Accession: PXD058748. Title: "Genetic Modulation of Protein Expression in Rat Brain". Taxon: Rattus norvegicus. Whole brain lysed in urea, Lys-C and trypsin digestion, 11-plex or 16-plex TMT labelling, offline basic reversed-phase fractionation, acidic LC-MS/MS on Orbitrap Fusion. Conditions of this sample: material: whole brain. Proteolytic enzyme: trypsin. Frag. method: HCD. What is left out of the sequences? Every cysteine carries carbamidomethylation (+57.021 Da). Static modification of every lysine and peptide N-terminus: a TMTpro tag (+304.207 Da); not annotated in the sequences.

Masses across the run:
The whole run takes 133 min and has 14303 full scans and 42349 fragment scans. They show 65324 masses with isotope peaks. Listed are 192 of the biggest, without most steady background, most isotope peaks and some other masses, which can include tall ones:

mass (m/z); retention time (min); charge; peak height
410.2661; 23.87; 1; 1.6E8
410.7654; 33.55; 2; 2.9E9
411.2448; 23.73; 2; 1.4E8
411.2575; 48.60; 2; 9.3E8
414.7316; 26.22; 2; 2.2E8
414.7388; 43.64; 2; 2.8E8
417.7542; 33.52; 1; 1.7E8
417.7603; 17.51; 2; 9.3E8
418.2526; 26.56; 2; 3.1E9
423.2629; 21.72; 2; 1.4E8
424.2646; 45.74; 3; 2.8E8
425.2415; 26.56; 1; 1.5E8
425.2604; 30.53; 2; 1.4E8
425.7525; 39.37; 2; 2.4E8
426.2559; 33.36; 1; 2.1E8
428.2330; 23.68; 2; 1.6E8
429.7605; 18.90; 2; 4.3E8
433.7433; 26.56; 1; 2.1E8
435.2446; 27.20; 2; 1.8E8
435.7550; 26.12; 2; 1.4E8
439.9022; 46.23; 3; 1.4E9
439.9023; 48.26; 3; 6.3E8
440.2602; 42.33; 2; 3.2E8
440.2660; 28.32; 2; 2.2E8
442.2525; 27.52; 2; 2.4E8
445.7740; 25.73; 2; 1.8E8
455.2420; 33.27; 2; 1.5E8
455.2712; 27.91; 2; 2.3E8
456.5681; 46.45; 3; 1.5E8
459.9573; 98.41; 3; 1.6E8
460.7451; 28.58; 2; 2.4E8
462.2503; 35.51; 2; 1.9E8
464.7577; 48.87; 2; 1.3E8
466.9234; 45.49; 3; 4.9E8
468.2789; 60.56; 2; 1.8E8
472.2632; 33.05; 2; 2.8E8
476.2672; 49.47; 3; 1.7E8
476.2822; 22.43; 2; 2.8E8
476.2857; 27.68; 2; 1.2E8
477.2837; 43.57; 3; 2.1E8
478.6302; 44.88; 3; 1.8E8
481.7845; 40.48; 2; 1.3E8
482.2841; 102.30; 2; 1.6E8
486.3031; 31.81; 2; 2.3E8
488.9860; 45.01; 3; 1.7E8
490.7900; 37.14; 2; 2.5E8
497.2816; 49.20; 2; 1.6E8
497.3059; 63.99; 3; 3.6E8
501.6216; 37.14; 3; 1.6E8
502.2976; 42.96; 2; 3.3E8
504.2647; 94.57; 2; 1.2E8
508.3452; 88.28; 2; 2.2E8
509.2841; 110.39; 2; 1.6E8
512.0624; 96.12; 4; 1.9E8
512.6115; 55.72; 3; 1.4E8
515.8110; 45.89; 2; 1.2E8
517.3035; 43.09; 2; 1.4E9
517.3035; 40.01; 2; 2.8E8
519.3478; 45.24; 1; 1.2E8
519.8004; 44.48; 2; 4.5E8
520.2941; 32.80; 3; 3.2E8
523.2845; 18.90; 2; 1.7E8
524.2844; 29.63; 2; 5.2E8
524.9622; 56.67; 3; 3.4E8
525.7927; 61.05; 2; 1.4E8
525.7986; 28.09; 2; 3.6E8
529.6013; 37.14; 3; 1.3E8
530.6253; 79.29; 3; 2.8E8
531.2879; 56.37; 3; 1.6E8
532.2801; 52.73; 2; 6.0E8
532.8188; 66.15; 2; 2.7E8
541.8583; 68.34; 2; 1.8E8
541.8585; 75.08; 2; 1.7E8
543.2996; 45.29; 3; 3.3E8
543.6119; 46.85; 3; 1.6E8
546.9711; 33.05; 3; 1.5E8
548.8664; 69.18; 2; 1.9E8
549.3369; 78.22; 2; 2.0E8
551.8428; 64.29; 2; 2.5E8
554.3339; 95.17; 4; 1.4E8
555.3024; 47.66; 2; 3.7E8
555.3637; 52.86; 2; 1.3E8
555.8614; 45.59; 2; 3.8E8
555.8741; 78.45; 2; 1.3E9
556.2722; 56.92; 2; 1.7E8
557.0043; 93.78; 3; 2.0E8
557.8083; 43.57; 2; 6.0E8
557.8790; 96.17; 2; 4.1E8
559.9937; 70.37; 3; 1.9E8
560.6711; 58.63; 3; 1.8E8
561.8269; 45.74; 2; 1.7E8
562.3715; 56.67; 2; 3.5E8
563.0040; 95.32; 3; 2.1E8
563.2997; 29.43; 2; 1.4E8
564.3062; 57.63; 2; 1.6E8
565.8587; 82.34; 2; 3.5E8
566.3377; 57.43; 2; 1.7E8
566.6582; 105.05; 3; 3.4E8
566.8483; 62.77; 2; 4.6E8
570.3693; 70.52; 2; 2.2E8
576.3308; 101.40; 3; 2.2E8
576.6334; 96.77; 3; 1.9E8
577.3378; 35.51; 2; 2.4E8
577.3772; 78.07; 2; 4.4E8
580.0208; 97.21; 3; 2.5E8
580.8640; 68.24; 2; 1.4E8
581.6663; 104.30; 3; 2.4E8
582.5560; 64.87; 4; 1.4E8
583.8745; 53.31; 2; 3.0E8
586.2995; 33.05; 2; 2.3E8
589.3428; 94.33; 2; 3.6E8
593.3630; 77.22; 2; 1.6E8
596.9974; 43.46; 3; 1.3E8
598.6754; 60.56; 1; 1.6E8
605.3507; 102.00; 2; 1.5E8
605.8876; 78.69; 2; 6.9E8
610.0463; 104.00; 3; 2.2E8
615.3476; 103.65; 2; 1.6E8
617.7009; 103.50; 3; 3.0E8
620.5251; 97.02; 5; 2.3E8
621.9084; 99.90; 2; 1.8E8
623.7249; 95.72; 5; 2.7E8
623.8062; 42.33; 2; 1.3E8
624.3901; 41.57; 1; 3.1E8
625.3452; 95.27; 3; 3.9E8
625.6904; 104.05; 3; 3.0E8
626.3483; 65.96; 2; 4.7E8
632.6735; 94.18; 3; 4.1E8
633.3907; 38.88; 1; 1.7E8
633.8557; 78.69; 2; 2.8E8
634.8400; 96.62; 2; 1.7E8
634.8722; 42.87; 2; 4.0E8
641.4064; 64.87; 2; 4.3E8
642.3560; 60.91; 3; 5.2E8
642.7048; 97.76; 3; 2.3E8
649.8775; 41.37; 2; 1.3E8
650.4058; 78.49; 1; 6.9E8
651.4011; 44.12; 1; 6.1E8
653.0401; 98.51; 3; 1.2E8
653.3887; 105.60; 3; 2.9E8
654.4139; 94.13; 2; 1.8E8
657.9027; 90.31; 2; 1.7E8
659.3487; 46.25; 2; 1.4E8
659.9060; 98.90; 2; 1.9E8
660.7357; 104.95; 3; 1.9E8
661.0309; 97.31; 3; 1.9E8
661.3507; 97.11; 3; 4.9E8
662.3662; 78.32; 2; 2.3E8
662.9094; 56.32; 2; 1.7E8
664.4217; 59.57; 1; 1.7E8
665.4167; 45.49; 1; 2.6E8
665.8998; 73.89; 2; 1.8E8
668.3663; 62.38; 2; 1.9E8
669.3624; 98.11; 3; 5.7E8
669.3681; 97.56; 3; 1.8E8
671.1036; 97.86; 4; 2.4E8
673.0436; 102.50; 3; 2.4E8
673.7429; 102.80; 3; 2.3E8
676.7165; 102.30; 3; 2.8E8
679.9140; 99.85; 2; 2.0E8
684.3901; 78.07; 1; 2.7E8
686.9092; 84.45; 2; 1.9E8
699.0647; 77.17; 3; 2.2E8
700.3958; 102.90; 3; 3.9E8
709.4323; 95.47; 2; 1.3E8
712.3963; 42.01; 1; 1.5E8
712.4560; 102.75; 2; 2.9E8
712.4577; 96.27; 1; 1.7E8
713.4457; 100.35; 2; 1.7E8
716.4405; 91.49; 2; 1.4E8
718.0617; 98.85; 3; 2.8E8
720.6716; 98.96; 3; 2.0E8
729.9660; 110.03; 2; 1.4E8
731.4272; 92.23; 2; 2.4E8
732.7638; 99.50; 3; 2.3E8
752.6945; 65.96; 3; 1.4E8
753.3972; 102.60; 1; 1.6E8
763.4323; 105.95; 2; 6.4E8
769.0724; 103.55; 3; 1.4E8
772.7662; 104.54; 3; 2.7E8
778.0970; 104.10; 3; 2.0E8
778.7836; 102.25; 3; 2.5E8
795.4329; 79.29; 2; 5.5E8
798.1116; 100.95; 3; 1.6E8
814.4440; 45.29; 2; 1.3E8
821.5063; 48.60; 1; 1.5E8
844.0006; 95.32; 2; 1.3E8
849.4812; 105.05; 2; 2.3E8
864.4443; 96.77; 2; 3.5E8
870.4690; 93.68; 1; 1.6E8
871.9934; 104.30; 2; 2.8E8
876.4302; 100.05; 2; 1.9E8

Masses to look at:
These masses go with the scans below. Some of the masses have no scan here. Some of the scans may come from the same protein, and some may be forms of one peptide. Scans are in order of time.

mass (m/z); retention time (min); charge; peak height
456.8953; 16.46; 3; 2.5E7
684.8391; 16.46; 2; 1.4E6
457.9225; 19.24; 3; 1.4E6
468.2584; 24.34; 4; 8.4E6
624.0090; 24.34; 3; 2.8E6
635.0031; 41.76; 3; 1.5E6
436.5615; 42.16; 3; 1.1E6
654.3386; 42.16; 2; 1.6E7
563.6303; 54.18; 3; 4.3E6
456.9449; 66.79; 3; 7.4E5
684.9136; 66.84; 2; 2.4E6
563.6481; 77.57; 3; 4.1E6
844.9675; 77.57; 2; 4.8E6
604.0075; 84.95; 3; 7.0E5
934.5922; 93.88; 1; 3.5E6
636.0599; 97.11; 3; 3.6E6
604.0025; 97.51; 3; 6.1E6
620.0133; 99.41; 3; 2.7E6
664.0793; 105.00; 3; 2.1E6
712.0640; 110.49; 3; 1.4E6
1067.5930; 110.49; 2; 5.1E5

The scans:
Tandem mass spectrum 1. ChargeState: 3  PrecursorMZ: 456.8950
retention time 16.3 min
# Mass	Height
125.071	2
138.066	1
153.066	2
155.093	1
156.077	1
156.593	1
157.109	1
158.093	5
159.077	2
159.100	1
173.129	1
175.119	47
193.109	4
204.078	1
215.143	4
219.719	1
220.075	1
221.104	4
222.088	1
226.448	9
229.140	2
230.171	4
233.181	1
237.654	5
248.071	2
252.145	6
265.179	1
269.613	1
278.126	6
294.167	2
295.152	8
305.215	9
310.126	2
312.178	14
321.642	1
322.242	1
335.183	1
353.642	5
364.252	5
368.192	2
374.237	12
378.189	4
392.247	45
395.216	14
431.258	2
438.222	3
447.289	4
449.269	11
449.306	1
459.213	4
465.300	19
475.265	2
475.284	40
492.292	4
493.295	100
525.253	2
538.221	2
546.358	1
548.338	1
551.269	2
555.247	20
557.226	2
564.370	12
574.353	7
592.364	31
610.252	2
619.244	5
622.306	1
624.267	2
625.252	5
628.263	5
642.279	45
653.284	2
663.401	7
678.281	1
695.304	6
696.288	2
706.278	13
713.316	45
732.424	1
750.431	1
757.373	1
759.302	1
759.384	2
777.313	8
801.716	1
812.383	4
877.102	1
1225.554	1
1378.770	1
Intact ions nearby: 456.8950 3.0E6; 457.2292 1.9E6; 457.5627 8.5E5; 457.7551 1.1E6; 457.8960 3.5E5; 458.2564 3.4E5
Peak assignments: 175.119: y1 +R; 312.178: y2 +H; 156.593: y2++; 459.213: y3 +M[+15.9949]; 619.244: y4 +C; 310.126: y4++; 706.278: y5 +S; 353.642: y5++; 777.313: y6 +A; 392.247: b1 +S; 493.295: b2 +T; 592.364: b3 +V; 663.401: b4 +A; 750.431: b5 +S; 157.109: y1-H2O; 158.093: y1-NH3; 294.167: y2-H2O; 295.152: y2-NH3; 395.216: y3-CH4SO; 555.247: y4-CH4SO; 278.126: y4-CH4SO++; 642.279: y5-CH4SO; 321.642: y5-CH4SO++; 713.316: y6-CH4SO; 759.302: y6-H2O; 812.383: y7-CH4SO; 475.284: b2-H2O; 574.353: b3-H2O; 732.424: b5-H2O; 364.252: a1; 465.300: a2; 564.370: a3; 159.077: AS internal; 220.075: SC-CO internal; 248.071: SC internal; 305.215: whole tag
Candidate: STVASCM[+15.9949]HR (99%)
Protein: Calcium/calmodulin-dependent protein kinase type II subunit alpha (Camk2a, P11275)

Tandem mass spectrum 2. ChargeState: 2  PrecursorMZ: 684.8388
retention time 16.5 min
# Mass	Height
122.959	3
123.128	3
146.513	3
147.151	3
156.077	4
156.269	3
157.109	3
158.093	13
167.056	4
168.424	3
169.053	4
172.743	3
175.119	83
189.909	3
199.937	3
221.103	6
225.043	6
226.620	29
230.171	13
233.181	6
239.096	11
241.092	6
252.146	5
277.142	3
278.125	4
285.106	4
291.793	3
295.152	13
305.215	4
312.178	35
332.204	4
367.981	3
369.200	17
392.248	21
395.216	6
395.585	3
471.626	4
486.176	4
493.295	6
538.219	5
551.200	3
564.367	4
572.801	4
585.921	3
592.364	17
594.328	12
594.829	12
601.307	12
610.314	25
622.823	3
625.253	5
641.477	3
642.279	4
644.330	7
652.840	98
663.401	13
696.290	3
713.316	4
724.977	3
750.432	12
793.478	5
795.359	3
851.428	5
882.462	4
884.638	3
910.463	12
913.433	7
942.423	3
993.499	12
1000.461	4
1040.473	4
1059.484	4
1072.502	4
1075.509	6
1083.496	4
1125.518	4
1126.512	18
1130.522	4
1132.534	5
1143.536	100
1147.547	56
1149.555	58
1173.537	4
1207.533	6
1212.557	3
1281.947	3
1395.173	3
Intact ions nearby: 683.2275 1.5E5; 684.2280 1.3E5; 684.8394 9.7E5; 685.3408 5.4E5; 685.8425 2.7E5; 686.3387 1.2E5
Same neutral mass as scan 1, in a different charge state and at about the same time. The peaks in common include that scan's b1, b2, b3, b4, b5, y1 and y2.
Peak assignments: 175.119: y1 +R; 312.178: y2 +H; 392.248: b1 +S; 493.295: b2 +T; 592.364: b3 +V; 663.401: b4 +A; 750.432: b5 +S; 910.463: b6 +C; 157.109: y1-H2O; 158.093: y1-NH3; 295.152: y2-NH3; 395.216: y3-CH4SO; 642.279: y5-CH4SO; 713.316: y6-CH4SO; 913.433: y8-CH4SO; 993.499: b7-CH4SO; 564.367: a3; 652.840: precursor-CH4SO++; 305.215: whole tag
Candidate: STVASCM[+15.9949]HR (99%)
Protein: Calcium/calmodulin-dependent protein kinase type II subunit alpha (Camk2a, P11275)

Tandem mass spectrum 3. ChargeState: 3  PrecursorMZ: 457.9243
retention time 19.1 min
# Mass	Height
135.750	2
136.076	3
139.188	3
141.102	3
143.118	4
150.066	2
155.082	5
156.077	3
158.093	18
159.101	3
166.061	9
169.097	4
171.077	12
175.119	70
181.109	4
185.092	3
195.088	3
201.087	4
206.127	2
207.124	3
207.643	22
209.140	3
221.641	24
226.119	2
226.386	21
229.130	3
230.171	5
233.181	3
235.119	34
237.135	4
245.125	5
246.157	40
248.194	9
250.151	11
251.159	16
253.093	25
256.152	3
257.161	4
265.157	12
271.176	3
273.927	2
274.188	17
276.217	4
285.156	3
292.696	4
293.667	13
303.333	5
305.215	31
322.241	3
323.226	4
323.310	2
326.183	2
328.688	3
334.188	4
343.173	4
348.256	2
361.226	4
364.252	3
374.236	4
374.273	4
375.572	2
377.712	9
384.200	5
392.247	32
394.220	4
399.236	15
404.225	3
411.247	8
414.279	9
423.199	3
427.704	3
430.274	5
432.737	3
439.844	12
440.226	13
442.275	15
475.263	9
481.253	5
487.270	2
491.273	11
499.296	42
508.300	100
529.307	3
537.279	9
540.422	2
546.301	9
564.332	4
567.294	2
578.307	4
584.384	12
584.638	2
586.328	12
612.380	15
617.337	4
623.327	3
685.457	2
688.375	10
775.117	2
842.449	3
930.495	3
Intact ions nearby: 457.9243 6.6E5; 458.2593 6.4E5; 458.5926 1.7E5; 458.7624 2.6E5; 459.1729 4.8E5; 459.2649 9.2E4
Peak assignments: 175.119: y1 +R; 274.188: y2 +V; 411.247: y3 +H; 206.127: y3++; 508.300: y4 +P; 623.327: y5 +D; 930.495: y8 +GIH; 442.275: b1 +H; 221.641: b1++; 499.296: b2 +G; 250.151: b2++; 612.380: b3 +I; 432.737: b5++ +HD; 158.093: y1-NH3; 257.161: y2-NH3; 394.220: y3-NH3; 491.273: y4-NH3; 414.279: a1; 584.384: a3; 207.124: PH-CO internal; 209.140: HV-CO internal; 235.119: PH internal; 237.135: HV internal; 253.093: HD internal; 334.188: PHV internal; 423.199: GIHD internal; 305.215: whole tag
Candidate: HGIHDPHVR (99%)
Protein: Plexin-A4 (Plxna4, D3ZES7)

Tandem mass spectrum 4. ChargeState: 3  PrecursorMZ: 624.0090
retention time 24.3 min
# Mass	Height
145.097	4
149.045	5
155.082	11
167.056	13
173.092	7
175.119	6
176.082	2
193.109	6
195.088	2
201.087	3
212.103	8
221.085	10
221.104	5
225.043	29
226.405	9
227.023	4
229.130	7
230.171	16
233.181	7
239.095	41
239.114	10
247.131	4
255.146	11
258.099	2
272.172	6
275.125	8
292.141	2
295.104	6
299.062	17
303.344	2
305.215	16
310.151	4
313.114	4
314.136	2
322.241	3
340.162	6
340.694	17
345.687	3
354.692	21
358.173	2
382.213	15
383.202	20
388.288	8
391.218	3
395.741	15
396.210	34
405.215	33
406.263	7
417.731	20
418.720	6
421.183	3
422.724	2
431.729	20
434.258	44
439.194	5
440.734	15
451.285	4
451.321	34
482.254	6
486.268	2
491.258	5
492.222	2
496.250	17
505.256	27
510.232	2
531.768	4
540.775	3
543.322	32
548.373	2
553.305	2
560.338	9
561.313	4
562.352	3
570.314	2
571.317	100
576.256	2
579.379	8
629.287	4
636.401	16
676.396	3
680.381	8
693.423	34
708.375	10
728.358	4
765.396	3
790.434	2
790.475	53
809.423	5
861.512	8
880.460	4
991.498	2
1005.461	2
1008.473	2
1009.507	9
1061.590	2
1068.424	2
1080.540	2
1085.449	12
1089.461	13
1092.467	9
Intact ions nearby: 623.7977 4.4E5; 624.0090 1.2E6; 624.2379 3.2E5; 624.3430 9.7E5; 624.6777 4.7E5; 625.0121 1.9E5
Peak assignments: 451.321: y1 +K; 579.379: y2 +Q; 636.401: y3 +G; 693.423: y4 +G; 790.475: y5 +P; 395.741: y5++; 861.512: y6 +A; 1061.590: y8 +AE; 434.258: b1 +E; 571.317: b2 +H; 708.375: b3 +H; 354.692: b3++; 809.423: b4 +T; 405.215: b4++; 880.460: b5 +A; 440.734: b5++; 1009.507: b6 +E; 505.256: b6++; 1080.540: b7 +A; 540.775: b7++; 562.352: y2-NH3; 676.396: y4-NH3; 553.305: b2-H2O; 345.687: b3-H2O++; 396.210: b4-H2O++; 431.729: b5-H2O++; 991.498: b6-H2O; 496.250: b6-H2O++; 531.768: b7-H2O++; 406.263: a1; 543.322: a2; 680.381: a3; 145.097: TA-CO internal; 155.082: PG internal; 173.092: TA internal; 201.087: AE internal; 212.103: PGG internal; 221.104: HT-H2O internal; 239.114: HT internal; 247.131: HH-CO internal; 275.125: HH internal; 292.141: HTA-H2O internal; 310.151: HTA internal; 340.162: PGGQ internal; 439.194: HTAE internal; 305.215: whole tag
Candidate: EHHTAEAPGGQK (99%)
Protein: Calmodulin-regulated spectrin-associated protein 2 (Camsap2, D4AEC2)

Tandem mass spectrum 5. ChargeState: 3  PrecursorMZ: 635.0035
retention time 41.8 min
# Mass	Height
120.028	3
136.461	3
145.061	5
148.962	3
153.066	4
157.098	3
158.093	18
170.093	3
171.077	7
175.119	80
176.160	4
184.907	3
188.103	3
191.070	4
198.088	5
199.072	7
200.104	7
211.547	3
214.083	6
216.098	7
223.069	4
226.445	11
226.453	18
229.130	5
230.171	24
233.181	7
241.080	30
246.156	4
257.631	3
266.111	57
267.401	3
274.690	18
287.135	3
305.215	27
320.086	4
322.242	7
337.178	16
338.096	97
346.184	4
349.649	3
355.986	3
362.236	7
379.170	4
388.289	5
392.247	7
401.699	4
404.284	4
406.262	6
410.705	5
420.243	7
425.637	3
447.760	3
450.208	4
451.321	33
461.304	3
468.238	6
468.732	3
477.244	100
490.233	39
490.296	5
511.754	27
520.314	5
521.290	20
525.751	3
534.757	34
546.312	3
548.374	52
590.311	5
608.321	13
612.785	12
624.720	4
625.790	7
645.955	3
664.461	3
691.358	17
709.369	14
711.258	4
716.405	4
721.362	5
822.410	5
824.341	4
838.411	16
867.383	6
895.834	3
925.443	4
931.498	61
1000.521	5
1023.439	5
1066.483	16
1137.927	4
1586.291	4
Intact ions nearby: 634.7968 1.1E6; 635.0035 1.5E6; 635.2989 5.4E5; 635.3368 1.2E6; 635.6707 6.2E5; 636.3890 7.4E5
Peak assignments: 451.321: y1 +K; 548.374: y2 +P; 274.690: y2++; 406.262: b1 +T; 521.290: b2 +D; 608.321: b3 +S; 709.369: b4 +T; 838.411: b5 +E; 925.443: b6 +S; 590.311: b3-H2O; 691.358: b4-H2O; 305.215: whole tag
Candidate: TDSTESSGAQSPK (95%)
Protein: Adenomatous polyposis coli protein (Apc, P70478)

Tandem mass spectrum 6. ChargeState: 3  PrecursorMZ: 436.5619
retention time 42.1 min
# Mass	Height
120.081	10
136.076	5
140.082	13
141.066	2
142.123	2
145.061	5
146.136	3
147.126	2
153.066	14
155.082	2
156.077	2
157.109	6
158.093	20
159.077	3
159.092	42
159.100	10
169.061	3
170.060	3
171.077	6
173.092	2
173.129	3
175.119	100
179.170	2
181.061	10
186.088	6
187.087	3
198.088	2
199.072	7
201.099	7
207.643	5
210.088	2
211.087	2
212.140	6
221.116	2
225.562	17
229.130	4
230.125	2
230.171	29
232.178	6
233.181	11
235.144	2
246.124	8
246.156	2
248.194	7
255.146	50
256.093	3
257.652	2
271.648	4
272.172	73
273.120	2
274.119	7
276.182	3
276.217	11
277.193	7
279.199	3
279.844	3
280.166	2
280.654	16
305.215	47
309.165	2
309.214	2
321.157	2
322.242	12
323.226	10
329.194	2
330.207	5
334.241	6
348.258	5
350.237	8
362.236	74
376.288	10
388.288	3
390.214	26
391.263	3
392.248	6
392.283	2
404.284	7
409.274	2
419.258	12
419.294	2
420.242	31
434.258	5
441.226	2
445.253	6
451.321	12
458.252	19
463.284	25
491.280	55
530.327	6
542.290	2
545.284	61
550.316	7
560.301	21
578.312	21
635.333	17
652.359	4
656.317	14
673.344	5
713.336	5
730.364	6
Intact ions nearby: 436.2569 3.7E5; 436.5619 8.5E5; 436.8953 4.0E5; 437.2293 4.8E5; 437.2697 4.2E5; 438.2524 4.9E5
Peak assignments: 175.119: y1 +R; 272.172: y2 +P; 458.252: y3 +W; 545.284: y4 +S; 673.344: y5 +Q; 730.364: y6 +G; 362.236: b1 +G; 491.280: b2 +E; 578.312: b3 +S; 635.333: b4 +G; 157.109: y1-H2O; 158.093: y1-NH3; 255.146: y2-NH3; 441.226: y3-NH3; 221.116: y3-NH3++; 656.317: y5-NH3; 713.336: y6-NH3; 560.301: b3-H2O; 334.241: a1; 463.284: a2; 550.316: a3; 145.061: SG internal; 186.088: GQ internal; 246.124: SW-CO internal; 273.120: SGQ internal; 274.119: SW internal; 159.092: immonium W; 305.215: whole tag
Candidate: GESGQSWPR (99%)
Protein: Prostaglandin E synthase 3 (Ptges3, P83868)

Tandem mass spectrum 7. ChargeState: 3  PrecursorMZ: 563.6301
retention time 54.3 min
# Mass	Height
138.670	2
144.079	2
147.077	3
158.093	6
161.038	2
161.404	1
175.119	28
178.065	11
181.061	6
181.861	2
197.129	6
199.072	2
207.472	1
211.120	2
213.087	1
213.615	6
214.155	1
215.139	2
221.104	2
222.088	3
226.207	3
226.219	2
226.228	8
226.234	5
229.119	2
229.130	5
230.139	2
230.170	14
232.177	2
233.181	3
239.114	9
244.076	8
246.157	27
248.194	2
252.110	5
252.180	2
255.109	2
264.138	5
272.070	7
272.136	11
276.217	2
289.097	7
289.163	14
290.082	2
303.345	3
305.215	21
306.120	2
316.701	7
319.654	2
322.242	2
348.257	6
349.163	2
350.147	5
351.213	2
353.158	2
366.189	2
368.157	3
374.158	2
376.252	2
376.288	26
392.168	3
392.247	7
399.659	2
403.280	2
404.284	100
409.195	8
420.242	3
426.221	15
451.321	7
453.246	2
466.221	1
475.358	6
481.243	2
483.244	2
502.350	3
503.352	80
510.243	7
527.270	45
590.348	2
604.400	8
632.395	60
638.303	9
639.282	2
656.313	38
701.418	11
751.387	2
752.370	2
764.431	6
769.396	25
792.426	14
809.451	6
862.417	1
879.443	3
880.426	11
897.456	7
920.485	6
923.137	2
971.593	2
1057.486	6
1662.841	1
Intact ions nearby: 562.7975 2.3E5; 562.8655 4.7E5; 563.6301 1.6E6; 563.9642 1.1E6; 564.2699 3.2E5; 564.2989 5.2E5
Peak assignments: 175.119: y1 +R; 289.163: y2 +N; 426.221: y3 +H; 213.615: y3++; 527.270: y4 +T; 264.138: y4++; 656.313: y5 +E; 769.396: y6 +L; 897.456: y7 +Q; 1057.486: y8 +C; 404.284: b1 +V; 503.352: b2 +V; 632.395: b3 +E; 792.426: b4 +C; 920.485: b5 +Q; 158.093: y1-NH3; 272.136: y2-NH3; 409.195: y3-NH3; 510.243: y4-NH3; 638.303: y5-H2O; 639.282: y5-NH3; 319.654: y5-H2O++; 751.387: y6-H2O; 752.370: y6-NH3; 879.443: y7-H2O; 880.426: y7-NH3; 376.288: a1; 475.358: a2; 604.400: a3; 764.431: a4; 211.120: TH-CO internal; 221.104: TH-H2O internal; 229.119: VE internal; 239.114: TH internal; 252.110: HN internal; 272.070: EC-H2O internal; 289.097: CQ internal; 290.082: EC internal; 350.147: ETH-H2O internal; 353.158: THN internal; 368.157: ETH internal; 481.243: LETH internal; 305.215: whole tag
Candidate: VVECQLETHNR (99%)
Protein: Serine/threonine-protein kinase WNK1 (Wnk1, Q9JIH7)

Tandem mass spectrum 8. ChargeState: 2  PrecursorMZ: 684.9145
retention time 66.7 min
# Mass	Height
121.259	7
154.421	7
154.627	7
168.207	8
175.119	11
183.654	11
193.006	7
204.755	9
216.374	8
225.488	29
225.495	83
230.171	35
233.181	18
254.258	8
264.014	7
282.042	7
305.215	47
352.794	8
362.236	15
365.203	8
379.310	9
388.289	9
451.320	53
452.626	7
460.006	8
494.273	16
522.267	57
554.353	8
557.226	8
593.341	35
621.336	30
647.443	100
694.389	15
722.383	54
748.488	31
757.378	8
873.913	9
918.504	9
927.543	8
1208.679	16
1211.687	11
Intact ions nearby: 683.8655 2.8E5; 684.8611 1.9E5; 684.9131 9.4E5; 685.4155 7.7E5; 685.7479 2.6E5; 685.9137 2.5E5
Peak assignments: 451.320: y1 +K; 647.443: y3 +PV; 748.488: y4 +T; 362.236: b1 +G; 522.267: b2 +C; 621.336: b3 +V; 722.383: b4 +T; 918.504: b6 +PV; 494.273: a2; 593.341: a3; 694.389: a4; 305.215: whole tag
Candidate: GCVTPVK (90%)
Protein: Procathepsin L (Ctsl, P07154)

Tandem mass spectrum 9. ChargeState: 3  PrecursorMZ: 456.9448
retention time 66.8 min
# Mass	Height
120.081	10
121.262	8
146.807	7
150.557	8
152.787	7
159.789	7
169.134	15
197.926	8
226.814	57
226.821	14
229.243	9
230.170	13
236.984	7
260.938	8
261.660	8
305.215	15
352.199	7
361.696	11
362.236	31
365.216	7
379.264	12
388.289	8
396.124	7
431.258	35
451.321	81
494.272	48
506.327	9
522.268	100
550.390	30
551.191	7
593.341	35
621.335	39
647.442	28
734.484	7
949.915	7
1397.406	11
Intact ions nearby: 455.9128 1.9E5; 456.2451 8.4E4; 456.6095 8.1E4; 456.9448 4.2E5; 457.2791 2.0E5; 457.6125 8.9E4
The same neutral mass as scan 8, at another charge and at about the same time. Recurring here: scan 8's b1, b2, b3, y1 and y3.
Peak assignments: 451.321: y1 +K; 550.390: y2 +V; 647.442: y3 +P; 362.236: b1 +G; 522.268: b2 +C; 621.335: b3 +V; 494.272: a2; 593.341: a3; 305.215: whole tag
Candidate: GCVTPVK (98%)
Protein: Procathepsin L (Ctsl, P07154)

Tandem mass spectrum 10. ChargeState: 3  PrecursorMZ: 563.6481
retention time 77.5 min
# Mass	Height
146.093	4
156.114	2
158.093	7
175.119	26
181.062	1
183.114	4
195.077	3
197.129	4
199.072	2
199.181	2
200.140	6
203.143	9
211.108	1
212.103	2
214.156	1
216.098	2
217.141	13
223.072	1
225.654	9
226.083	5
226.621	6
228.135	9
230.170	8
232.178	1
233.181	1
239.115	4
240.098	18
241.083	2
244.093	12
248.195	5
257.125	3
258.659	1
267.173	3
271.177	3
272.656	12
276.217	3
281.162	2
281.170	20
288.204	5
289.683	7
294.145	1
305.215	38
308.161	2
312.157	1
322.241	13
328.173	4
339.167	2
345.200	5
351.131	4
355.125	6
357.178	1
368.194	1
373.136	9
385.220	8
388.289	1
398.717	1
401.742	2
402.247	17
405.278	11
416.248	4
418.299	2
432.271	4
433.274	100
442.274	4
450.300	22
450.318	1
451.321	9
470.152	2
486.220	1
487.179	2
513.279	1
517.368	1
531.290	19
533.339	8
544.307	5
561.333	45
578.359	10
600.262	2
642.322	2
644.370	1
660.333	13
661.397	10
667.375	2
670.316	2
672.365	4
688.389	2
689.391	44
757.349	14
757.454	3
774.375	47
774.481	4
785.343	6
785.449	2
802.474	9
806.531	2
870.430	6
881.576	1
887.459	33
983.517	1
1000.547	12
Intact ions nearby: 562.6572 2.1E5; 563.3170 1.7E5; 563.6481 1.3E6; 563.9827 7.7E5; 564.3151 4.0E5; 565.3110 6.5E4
Peak assignments: 175.119: y1 +R; 288.204: y2 +L; 402.247: y3 +N; 531.290: y4 +E; 660.333: y5 +E; 774.375: y6 +N; 887.459: y7 +L; 1000.547: y8 +L; 433.274: b1 +Q; 561.333: b2 +Q; 689.391: b3 +Q; 802.474: b4 +L; 158.093: y1-NH3; 271.177: y2-NH3; 385.220: y3-NH3; 513.279: y4-H2O; 642.322: y5-H2O; 757.349: y6-NH3; 870.430: y7-NH3; 983.517: y8-NH3; 544.307: b2-NH3; 672.365: b3-NH3; 785.449: b4-NH3; 405.278: a1; 533.339: a2; 661.397: a3; 774.481: a4; 200.140: LN-CO internal; 216.098: NE-CO internal; 226.083: NE-H2O internal; 228.135: LN internal; 244.093: NE internal; 257.125: QQ internal; 339.167: LNE-H2O internal; 355.125: NEE-H2O internal; 357.178: LNE internal; 373.136: NEE internal; 486.220: LNEE internal; 487.179: NEEN internal; 305.215: whole tag
Candidate: QQQLLNEENLR (99%)
Protein: ATPase family AAA domain-containing protein 3A (Atad3a, Q3KRE0)

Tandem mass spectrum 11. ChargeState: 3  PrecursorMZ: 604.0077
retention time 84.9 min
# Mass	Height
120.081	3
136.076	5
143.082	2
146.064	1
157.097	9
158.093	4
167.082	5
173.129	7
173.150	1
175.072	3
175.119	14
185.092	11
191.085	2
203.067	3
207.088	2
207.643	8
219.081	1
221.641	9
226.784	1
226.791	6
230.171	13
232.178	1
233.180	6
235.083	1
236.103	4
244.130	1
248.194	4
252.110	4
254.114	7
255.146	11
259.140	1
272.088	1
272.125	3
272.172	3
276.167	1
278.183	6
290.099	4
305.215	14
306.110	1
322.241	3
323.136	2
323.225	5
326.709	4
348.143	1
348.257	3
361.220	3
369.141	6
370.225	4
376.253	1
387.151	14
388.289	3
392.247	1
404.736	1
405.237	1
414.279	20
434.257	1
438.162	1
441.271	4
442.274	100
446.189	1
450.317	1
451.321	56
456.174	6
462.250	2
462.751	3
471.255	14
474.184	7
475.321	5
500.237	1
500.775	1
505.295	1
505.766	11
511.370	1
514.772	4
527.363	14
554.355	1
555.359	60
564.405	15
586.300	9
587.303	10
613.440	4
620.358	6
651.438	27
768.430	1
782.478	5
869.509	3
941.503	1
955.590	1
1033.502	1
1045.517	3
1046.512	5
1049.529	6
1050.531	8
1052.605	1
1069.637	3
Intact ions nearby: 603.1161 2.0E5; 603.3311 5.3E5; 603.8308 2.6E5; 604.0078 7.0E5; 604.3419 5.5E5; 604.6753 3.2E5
Peak assignments: 451.321: y1 +K; 564.405: y2 +L; 651.438: y3 +S; 782.478: y4 +M; 869.509: y5 +S; 442.274: b1 +H; 221.641: b1++; 555.359: b2 +L; 278.183: b2++; 326.709: b3++ +P; 370.225: b4++ +S; 941.503: b6 +SD; 471.255: b6++; 514.772: b7++ +S; 361.220: b4-H2O++; 404.736: b5-H2O++; 462.250: b6-H2O++; 505.766: b7-H2O++; 414.279: a1; 527.363: a2; 157.097: PS-CO internal; 167.082: PS-H2O internal; 175.072: SS internal; 185.092: PS internal; 191.085: SM-CO internal; 203.067: SD internal; 219.081: SM internal; 254.114: PSS-H2O internal; 272.088: SSD-H2O internal; 272.125: PSS internal; 290.099: SSD internal; 306.110: SMS internal; 387.151: PSSD internal; 474.184: PSSDS internal; 305.215: whole tag
Candidate: HLPSSDSMSLK (99%)
Protein: Signal recognition particle subunit SRP72 (rCG_57035, A6JCW4)

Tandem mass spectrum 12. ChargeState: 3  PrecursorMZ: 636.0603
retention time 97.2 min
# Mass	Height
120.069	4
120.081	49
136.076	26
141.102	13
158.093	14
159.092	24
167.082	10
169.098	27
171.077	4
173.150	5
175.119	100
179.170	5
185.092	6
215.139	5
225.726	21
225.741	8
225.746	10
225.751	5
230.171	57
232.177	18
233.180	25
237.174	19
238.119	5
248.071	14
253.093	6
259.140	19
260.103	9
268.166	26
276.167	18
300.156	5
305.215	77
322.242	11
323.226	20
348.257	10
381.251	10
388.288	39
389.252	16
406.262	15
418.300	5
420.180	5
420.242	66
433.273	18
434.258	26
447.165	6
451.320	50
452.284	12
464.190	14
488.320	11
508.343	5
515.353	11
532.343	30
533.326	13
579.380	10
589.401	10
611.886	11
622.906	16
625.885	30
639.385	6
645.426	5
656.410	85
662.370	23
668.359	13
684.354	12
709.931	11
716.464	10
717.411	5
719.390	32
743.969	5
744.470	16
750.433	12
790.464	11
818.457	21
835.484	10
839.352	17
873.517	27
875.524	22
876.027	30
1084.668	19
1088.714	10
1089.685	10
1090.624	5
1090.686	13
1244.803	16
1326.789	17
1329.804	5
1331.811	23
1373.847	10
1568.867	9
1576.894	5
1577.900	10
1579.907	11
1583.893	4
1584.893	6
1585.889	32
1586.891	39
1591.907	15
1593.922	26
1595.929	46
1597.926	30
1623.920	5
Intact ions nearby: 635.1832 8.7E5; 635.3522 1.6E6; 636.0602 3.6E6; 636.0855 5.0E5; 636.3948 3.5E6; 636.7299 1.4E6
Peak assignments: 175.119: y1 +R; 276.167: y2 +T; 389.252: y3 +L; 488.320: y4 +V; 656.410: y6 +PA; 1088.714: y7 +K; 1244.803: y9 +GV; 622.906: y9++; 1373.847: y10 +E; 743.969: y11++ +L; 420.242: b1 +D; 533.326: b2 +L; 662.370: b3 +E; 719.390: b4 +G; 818.457: b5 +V; 625.885: b6++ +K; 709.931: b8++ +PA; 158.093: y1-NH3; 259.140: y2-NH3; 639.385: y6-NH3; 1329.804: b7-H2O; 790.464: a5; 268.166: PAV internal; 300.156: LEG internal; 381.251: PAVL internal; 589.401: GVK internal; 305.215: whole tag
Candidate: DLEGVKPAVLTR (99%)
Protein: Band 3 anion transport protein (Slc4a1, P23562)

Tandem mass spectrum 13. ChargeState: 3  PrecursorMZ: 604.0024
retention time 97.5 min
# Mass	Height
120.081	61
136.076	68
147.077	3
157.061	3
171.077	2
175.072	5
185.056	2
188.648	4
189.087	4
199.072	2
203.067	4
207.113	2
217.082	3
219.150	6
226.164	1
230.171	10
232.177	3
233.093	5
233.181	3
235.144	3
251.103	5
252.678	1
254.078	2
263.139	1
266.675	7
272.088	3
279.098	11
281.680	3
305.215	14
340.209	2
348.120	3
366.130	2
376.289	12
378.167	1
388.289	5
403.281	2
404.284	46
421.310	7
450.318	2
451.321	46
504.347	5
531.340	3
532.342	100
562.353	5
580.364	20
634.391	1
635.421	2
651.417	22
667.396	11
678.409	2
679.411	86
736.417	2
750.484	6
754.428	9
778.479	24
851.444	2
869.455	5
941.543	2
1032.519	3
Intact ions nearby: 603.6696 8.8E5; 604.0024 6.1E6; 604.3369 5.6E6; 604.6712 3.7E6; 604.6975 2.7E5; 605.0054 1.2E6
Peak assignments: 451.321: y1 +K; 226.164: y1++; 580.364: y2 +E; 667.396: y3 +S; 754.428: y4 +S; 869.455: y5 +D; 1032.519: y6 +Y; 404.284: b1 +V; 532.342: b2 +Q; 679.411: b3 +F; 778.479: b4 +V; 941.543: b5 +Y; 562.353: y2-H2O; 281.680: y2-H2O++; 736.417: y4-H2O; 851.444: y5-H2O; 376.289: a1; 504.347: a2; 651.417: a3; 750.484: a4; 147.077: SS-CO internal; 157.061: SS-H2O internal; 175.072: SS internal; 185.056: DS-H2O internal; 189.087: SE-CO internal; 199.072: SE-H2O internal; 203.067: DS internal; 217.082: SE internal; 235.144: VY-CO internal; 251.103: YD-CO internal; 263.139: VY internal; 279.098: YD internal; 348.120: YDS-H2O internal; 366.130: YDS internal; 378.167: VYD internal; 120.081: immonium F; 136.076: immonium Y; 305.215: whole tag
Candidate: VQFVYDSSEK (99%)
Protein: Lysosome-associated membrane glycoprotein 5 (Lamp5, Q5PPI4)

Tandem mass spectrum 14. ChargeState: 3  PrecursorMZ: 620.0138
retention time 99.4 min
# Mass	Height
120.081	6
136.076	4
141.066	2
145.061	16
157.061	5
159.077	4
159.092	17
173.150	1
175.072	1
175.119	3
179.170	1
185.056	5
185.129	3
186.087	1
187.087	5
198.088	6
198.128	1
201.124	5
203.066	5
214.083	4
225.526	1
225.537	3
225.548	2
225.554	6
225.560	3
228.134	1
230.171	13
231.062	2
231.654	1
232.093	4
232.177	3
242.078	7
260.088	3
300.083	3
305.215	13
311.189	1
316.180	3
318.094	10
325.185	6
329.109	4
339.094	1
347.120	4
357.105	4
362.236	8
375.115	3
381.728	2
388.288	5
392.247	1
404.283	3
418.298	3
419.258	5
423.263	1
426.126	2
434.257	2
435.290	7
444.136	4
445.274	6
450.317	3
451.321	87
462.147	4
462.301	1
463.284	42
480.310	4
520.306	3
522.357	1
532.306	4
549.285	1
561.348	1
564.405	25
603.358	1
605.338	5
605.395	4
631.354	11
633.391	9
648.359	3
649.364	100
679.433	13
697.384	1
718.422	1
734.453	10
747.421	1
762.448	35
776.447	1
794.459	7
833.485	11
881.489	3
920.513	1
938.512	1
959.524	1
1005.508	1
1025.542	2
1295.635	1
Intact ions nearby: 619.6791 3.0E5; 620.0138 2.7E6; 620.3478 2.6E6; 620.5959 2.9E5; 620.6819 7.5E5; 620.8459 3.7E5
Peak assignments: 451.321: y1 +K; 564.405: y2 +L; 679.433: y3 +D; 794.459: y4 +D; 881.489: y5 +S; 938.512: y6 +G; 1025.542: y7 +S; 605.338: y9++ +LA; 362.236: b1 +G; 463.284: b2 +T; 649.364: b3 +W; 762.448: b4 +L; 833.485: b5 +A; 920.513: b6 +S; 776.447: y4-H2O; 445.274: b2-H2O; 631.354: b3-H2O; 959.524: b7-H2O; 435.290: a2; 734.453: a4; 141.066: AS-H2O internal; 145.061: SG internal; 159.077: AS internal; 175.072: SD-CO internal; 185.056: SD-H2O internal; 185.129: LA internal; 203.066: SD internal; 214.083: SGS-H2O internal; 231.062: DD internal; 232.093: SGS internal; 242.078: GSD-H2O internal; 260.088: GSD internal; 300.083: SDD-H2O internal; 318.094: SDD internal; 347.120: SGSD internal; 375.115: GSDD internal; 159.092: immonium W; 305.215: whole tag
Candidate: GTWLASGSDDLK (99%)
Protein: DDB1- and CUL4-associated factor 8 (Dcaf8, Q5U2M6)

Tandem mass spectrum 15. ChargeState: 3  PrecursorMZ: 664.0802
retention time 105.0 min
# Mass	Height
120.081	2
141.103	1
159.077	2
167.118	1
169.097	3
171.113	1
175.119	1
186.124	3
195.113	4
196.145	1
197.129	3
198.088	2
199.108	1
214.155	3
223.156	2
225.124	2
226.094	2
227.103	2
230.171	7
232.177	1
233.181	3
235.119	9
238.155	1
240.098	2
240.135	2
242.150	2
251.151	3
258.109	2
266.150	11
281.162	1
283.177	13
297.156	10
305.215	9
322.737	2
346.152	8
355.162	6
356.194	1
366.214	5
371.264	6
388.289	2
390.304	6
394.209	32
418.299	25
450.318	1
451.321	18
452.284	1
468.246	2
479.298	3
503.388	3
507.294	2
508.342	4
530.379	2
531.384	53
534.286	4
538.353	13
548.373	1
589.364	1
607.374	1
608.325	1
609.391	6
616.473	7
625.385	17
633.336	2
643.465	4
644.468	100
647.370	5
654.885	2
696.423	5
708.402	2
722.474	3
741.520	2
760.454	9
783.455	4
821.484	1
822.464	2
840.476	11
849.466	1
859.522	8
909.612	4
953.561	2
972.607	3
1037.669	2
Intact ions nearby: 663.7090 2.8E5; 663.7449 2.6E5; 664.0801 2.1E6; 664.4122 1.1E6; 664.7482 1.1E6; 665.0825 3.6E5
Peak assignments: 451.321: y1 +K; 538.353: y2 +S; 625.385: y3 +S; 696.423: y4 +A; 783.455: y5 +S; 840.476: y6 +G; 953.561: y7 +I; 418.299: b1 +L; 531.384: b2 +L; 644.468: b3 +L; 741.520: b4 +P; 909.612: b6 +PA; 1037.669: b7 +Q; 607.374: y3-H2O; 822.464: y6-H2O; 390.304: a1; 503.388: a2; 616.473: a3; 141.103: PA-CO internal; 159.077: SA internal; 167.118: PP-CO internal; 169.097: PA internal; 171.113: IG internal; 195.113: PP internal; 214.155: QI-CO internal; 242.150: QI internal; 266.150: PPA internal; 297.156: PAQ internal; 394.209: PPAQ internal; 507.294: PPAQI internal; 305.215: whole tag
Candidate: LLLPPAQIGSASSK (99%)
Protein: Neural cell adhesion molecule L1-like protein (Chl1, M0RC17)

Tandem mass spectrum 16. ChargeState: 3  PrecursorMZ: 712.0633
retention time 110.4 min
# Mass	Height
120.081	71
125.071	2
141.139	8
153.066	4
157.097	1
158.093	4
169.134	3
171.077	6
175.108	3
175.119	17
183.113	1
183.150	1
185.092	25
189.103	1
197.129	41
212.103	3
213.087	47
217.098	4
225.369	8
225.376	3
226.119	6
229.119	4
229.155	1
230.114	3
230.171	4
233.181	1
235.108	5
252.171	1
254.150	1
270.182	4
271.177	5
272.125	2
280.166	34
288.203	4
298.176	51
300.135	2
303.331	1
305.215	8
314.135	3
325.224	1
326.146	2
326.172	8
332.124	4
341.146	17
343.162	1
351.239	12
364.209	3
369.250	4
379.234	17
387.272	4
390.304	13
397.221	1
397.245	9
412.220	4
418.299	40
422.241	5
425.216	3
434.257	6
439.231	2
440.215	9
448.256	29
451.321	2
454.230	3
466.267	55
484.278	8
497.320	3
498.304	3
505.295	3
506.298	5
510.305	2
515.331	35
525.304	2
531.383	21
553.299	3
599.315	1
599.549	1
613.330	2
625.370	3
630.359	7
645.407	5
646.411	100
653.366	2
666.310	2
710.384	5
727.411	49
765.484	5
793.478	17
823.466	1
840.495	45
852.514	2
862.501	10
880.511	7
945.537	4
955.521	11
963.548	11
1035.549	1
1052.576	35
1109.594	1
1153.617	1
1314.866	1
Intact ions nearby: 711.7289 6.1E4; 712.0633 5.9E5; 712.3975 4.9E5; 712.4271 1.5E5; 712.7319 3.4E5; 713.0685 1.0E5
Peak assignments: 175.119: y1 +R; 288.203: y2 +L; 387.272: y3 +V; 515.331: y4 +Q; 630.359: y5 +D; 727.411: y6 +P; 364.209: y6++; 840.495: y7 +L; 955.521: y8 +D; 1052.576: y9 +P; 1153.617: y10 +T; 418.299: b1 +I; 531.383: b2 +L; 646.411: b3 +D; 793.478: b4 +F; 880.511: b5 +S; 158.093: y1-NH3; 271.177: y2-NH3; 497.320: y4-H2O; 498.304: y4-NH3; 613.330: y5-NH3; 710.384: y6-NH3; 823.466: y7-NH3; 1035.549: y9-NH3; 862.501: b5-H2O; 963.548: b6-H2O; 390.304: a1; 765.484: a4; 852.514: a5; 185.092: PD-CO internal; 213.087: PD internal; 217.098: FS-H2O internal; 229.119: LD internal; 235.108: FS internal; 314.135: TPD internal; 326.172: PDL internal; 341.146: PDQ internal; 343.162: DQV internal; 440.215: PDQV internal; 454.230: LPDQ internal; 553.299: PDQVL internal; 666.310: PDLPDQ internal; 120.081: immonium F; 305.215: whole tag
Candidate: ILDFSTTPDLPDQVLR (99%)
Protein: Rap guanine nucleotide exchange factor 2 (Rapgef2, F1M386)

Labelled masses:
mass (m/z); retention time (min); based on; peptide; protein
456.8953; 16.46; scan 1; STVASCM[+15.9949]HR; Camk2a
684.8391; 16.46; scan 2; STVASCM[+15.9949]HR; Camk2a
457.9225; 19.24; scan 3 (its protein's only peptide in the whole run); HGIHDPHVR; Plxna4 (rests on one peptide)
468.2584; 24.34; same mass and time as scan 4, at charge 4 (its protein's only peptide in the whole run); EHHTAEAPGGQK; Camsap2 (rests on one peptide)
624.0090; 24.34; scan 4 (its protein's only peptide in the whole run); EHHTAEAPGGQK; Camsap2 (rests on one peptide)
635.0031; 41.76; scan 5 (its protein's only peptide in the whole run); TDSTESSGAQSPK; Apc (rests on one peptide)
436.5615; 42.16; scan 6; GESGQSWPR; Ptges3
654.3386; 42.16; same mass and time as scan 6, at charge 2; GESGQSWPR; Ptges3
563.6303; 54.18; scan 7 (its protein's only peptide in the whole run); VVECQLETHNR; Wnk1 (rests on one peptide)
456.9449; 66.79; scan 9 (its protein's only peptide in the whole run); GCVTPVK; Ctsl (rests on one peptide)
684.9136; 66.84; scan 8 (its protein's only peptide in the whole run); GCVTPVK; Ctsl (rests on one peptide)
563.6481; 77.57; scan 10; QQQLLNEENLR; Atad3a
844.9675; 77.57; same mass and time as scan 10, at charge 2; QQQLLNEENLR; Atad3a
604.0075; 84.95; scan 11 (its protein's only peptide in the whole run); HLPSSDSMSLK; Signal recognition particle subunit SRP72 (A6JCW4) (rests on one peptide)
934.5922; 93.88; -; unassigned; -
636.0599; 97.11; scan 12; DLEGVKPAVLTR; Slc4a1
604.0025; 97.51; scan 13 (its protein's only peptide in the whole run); VQFVYDSSEK; Lamp5 (rests on one peptide)
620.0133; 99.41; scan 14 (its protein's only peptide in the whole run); GTWLASGSDDLK; Dcaf8 (rests on one peptide)
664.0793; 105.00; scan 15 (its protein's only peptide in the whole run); LLLPPAQIGSASSK; Chl1 (rests on one peptide)
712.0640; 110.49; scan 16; ILDFSTTPDLPDQVLR; Rapgef2
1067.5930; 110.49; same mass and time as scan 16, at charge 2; ILDFSTTPDLPDQVLR; Rapgef2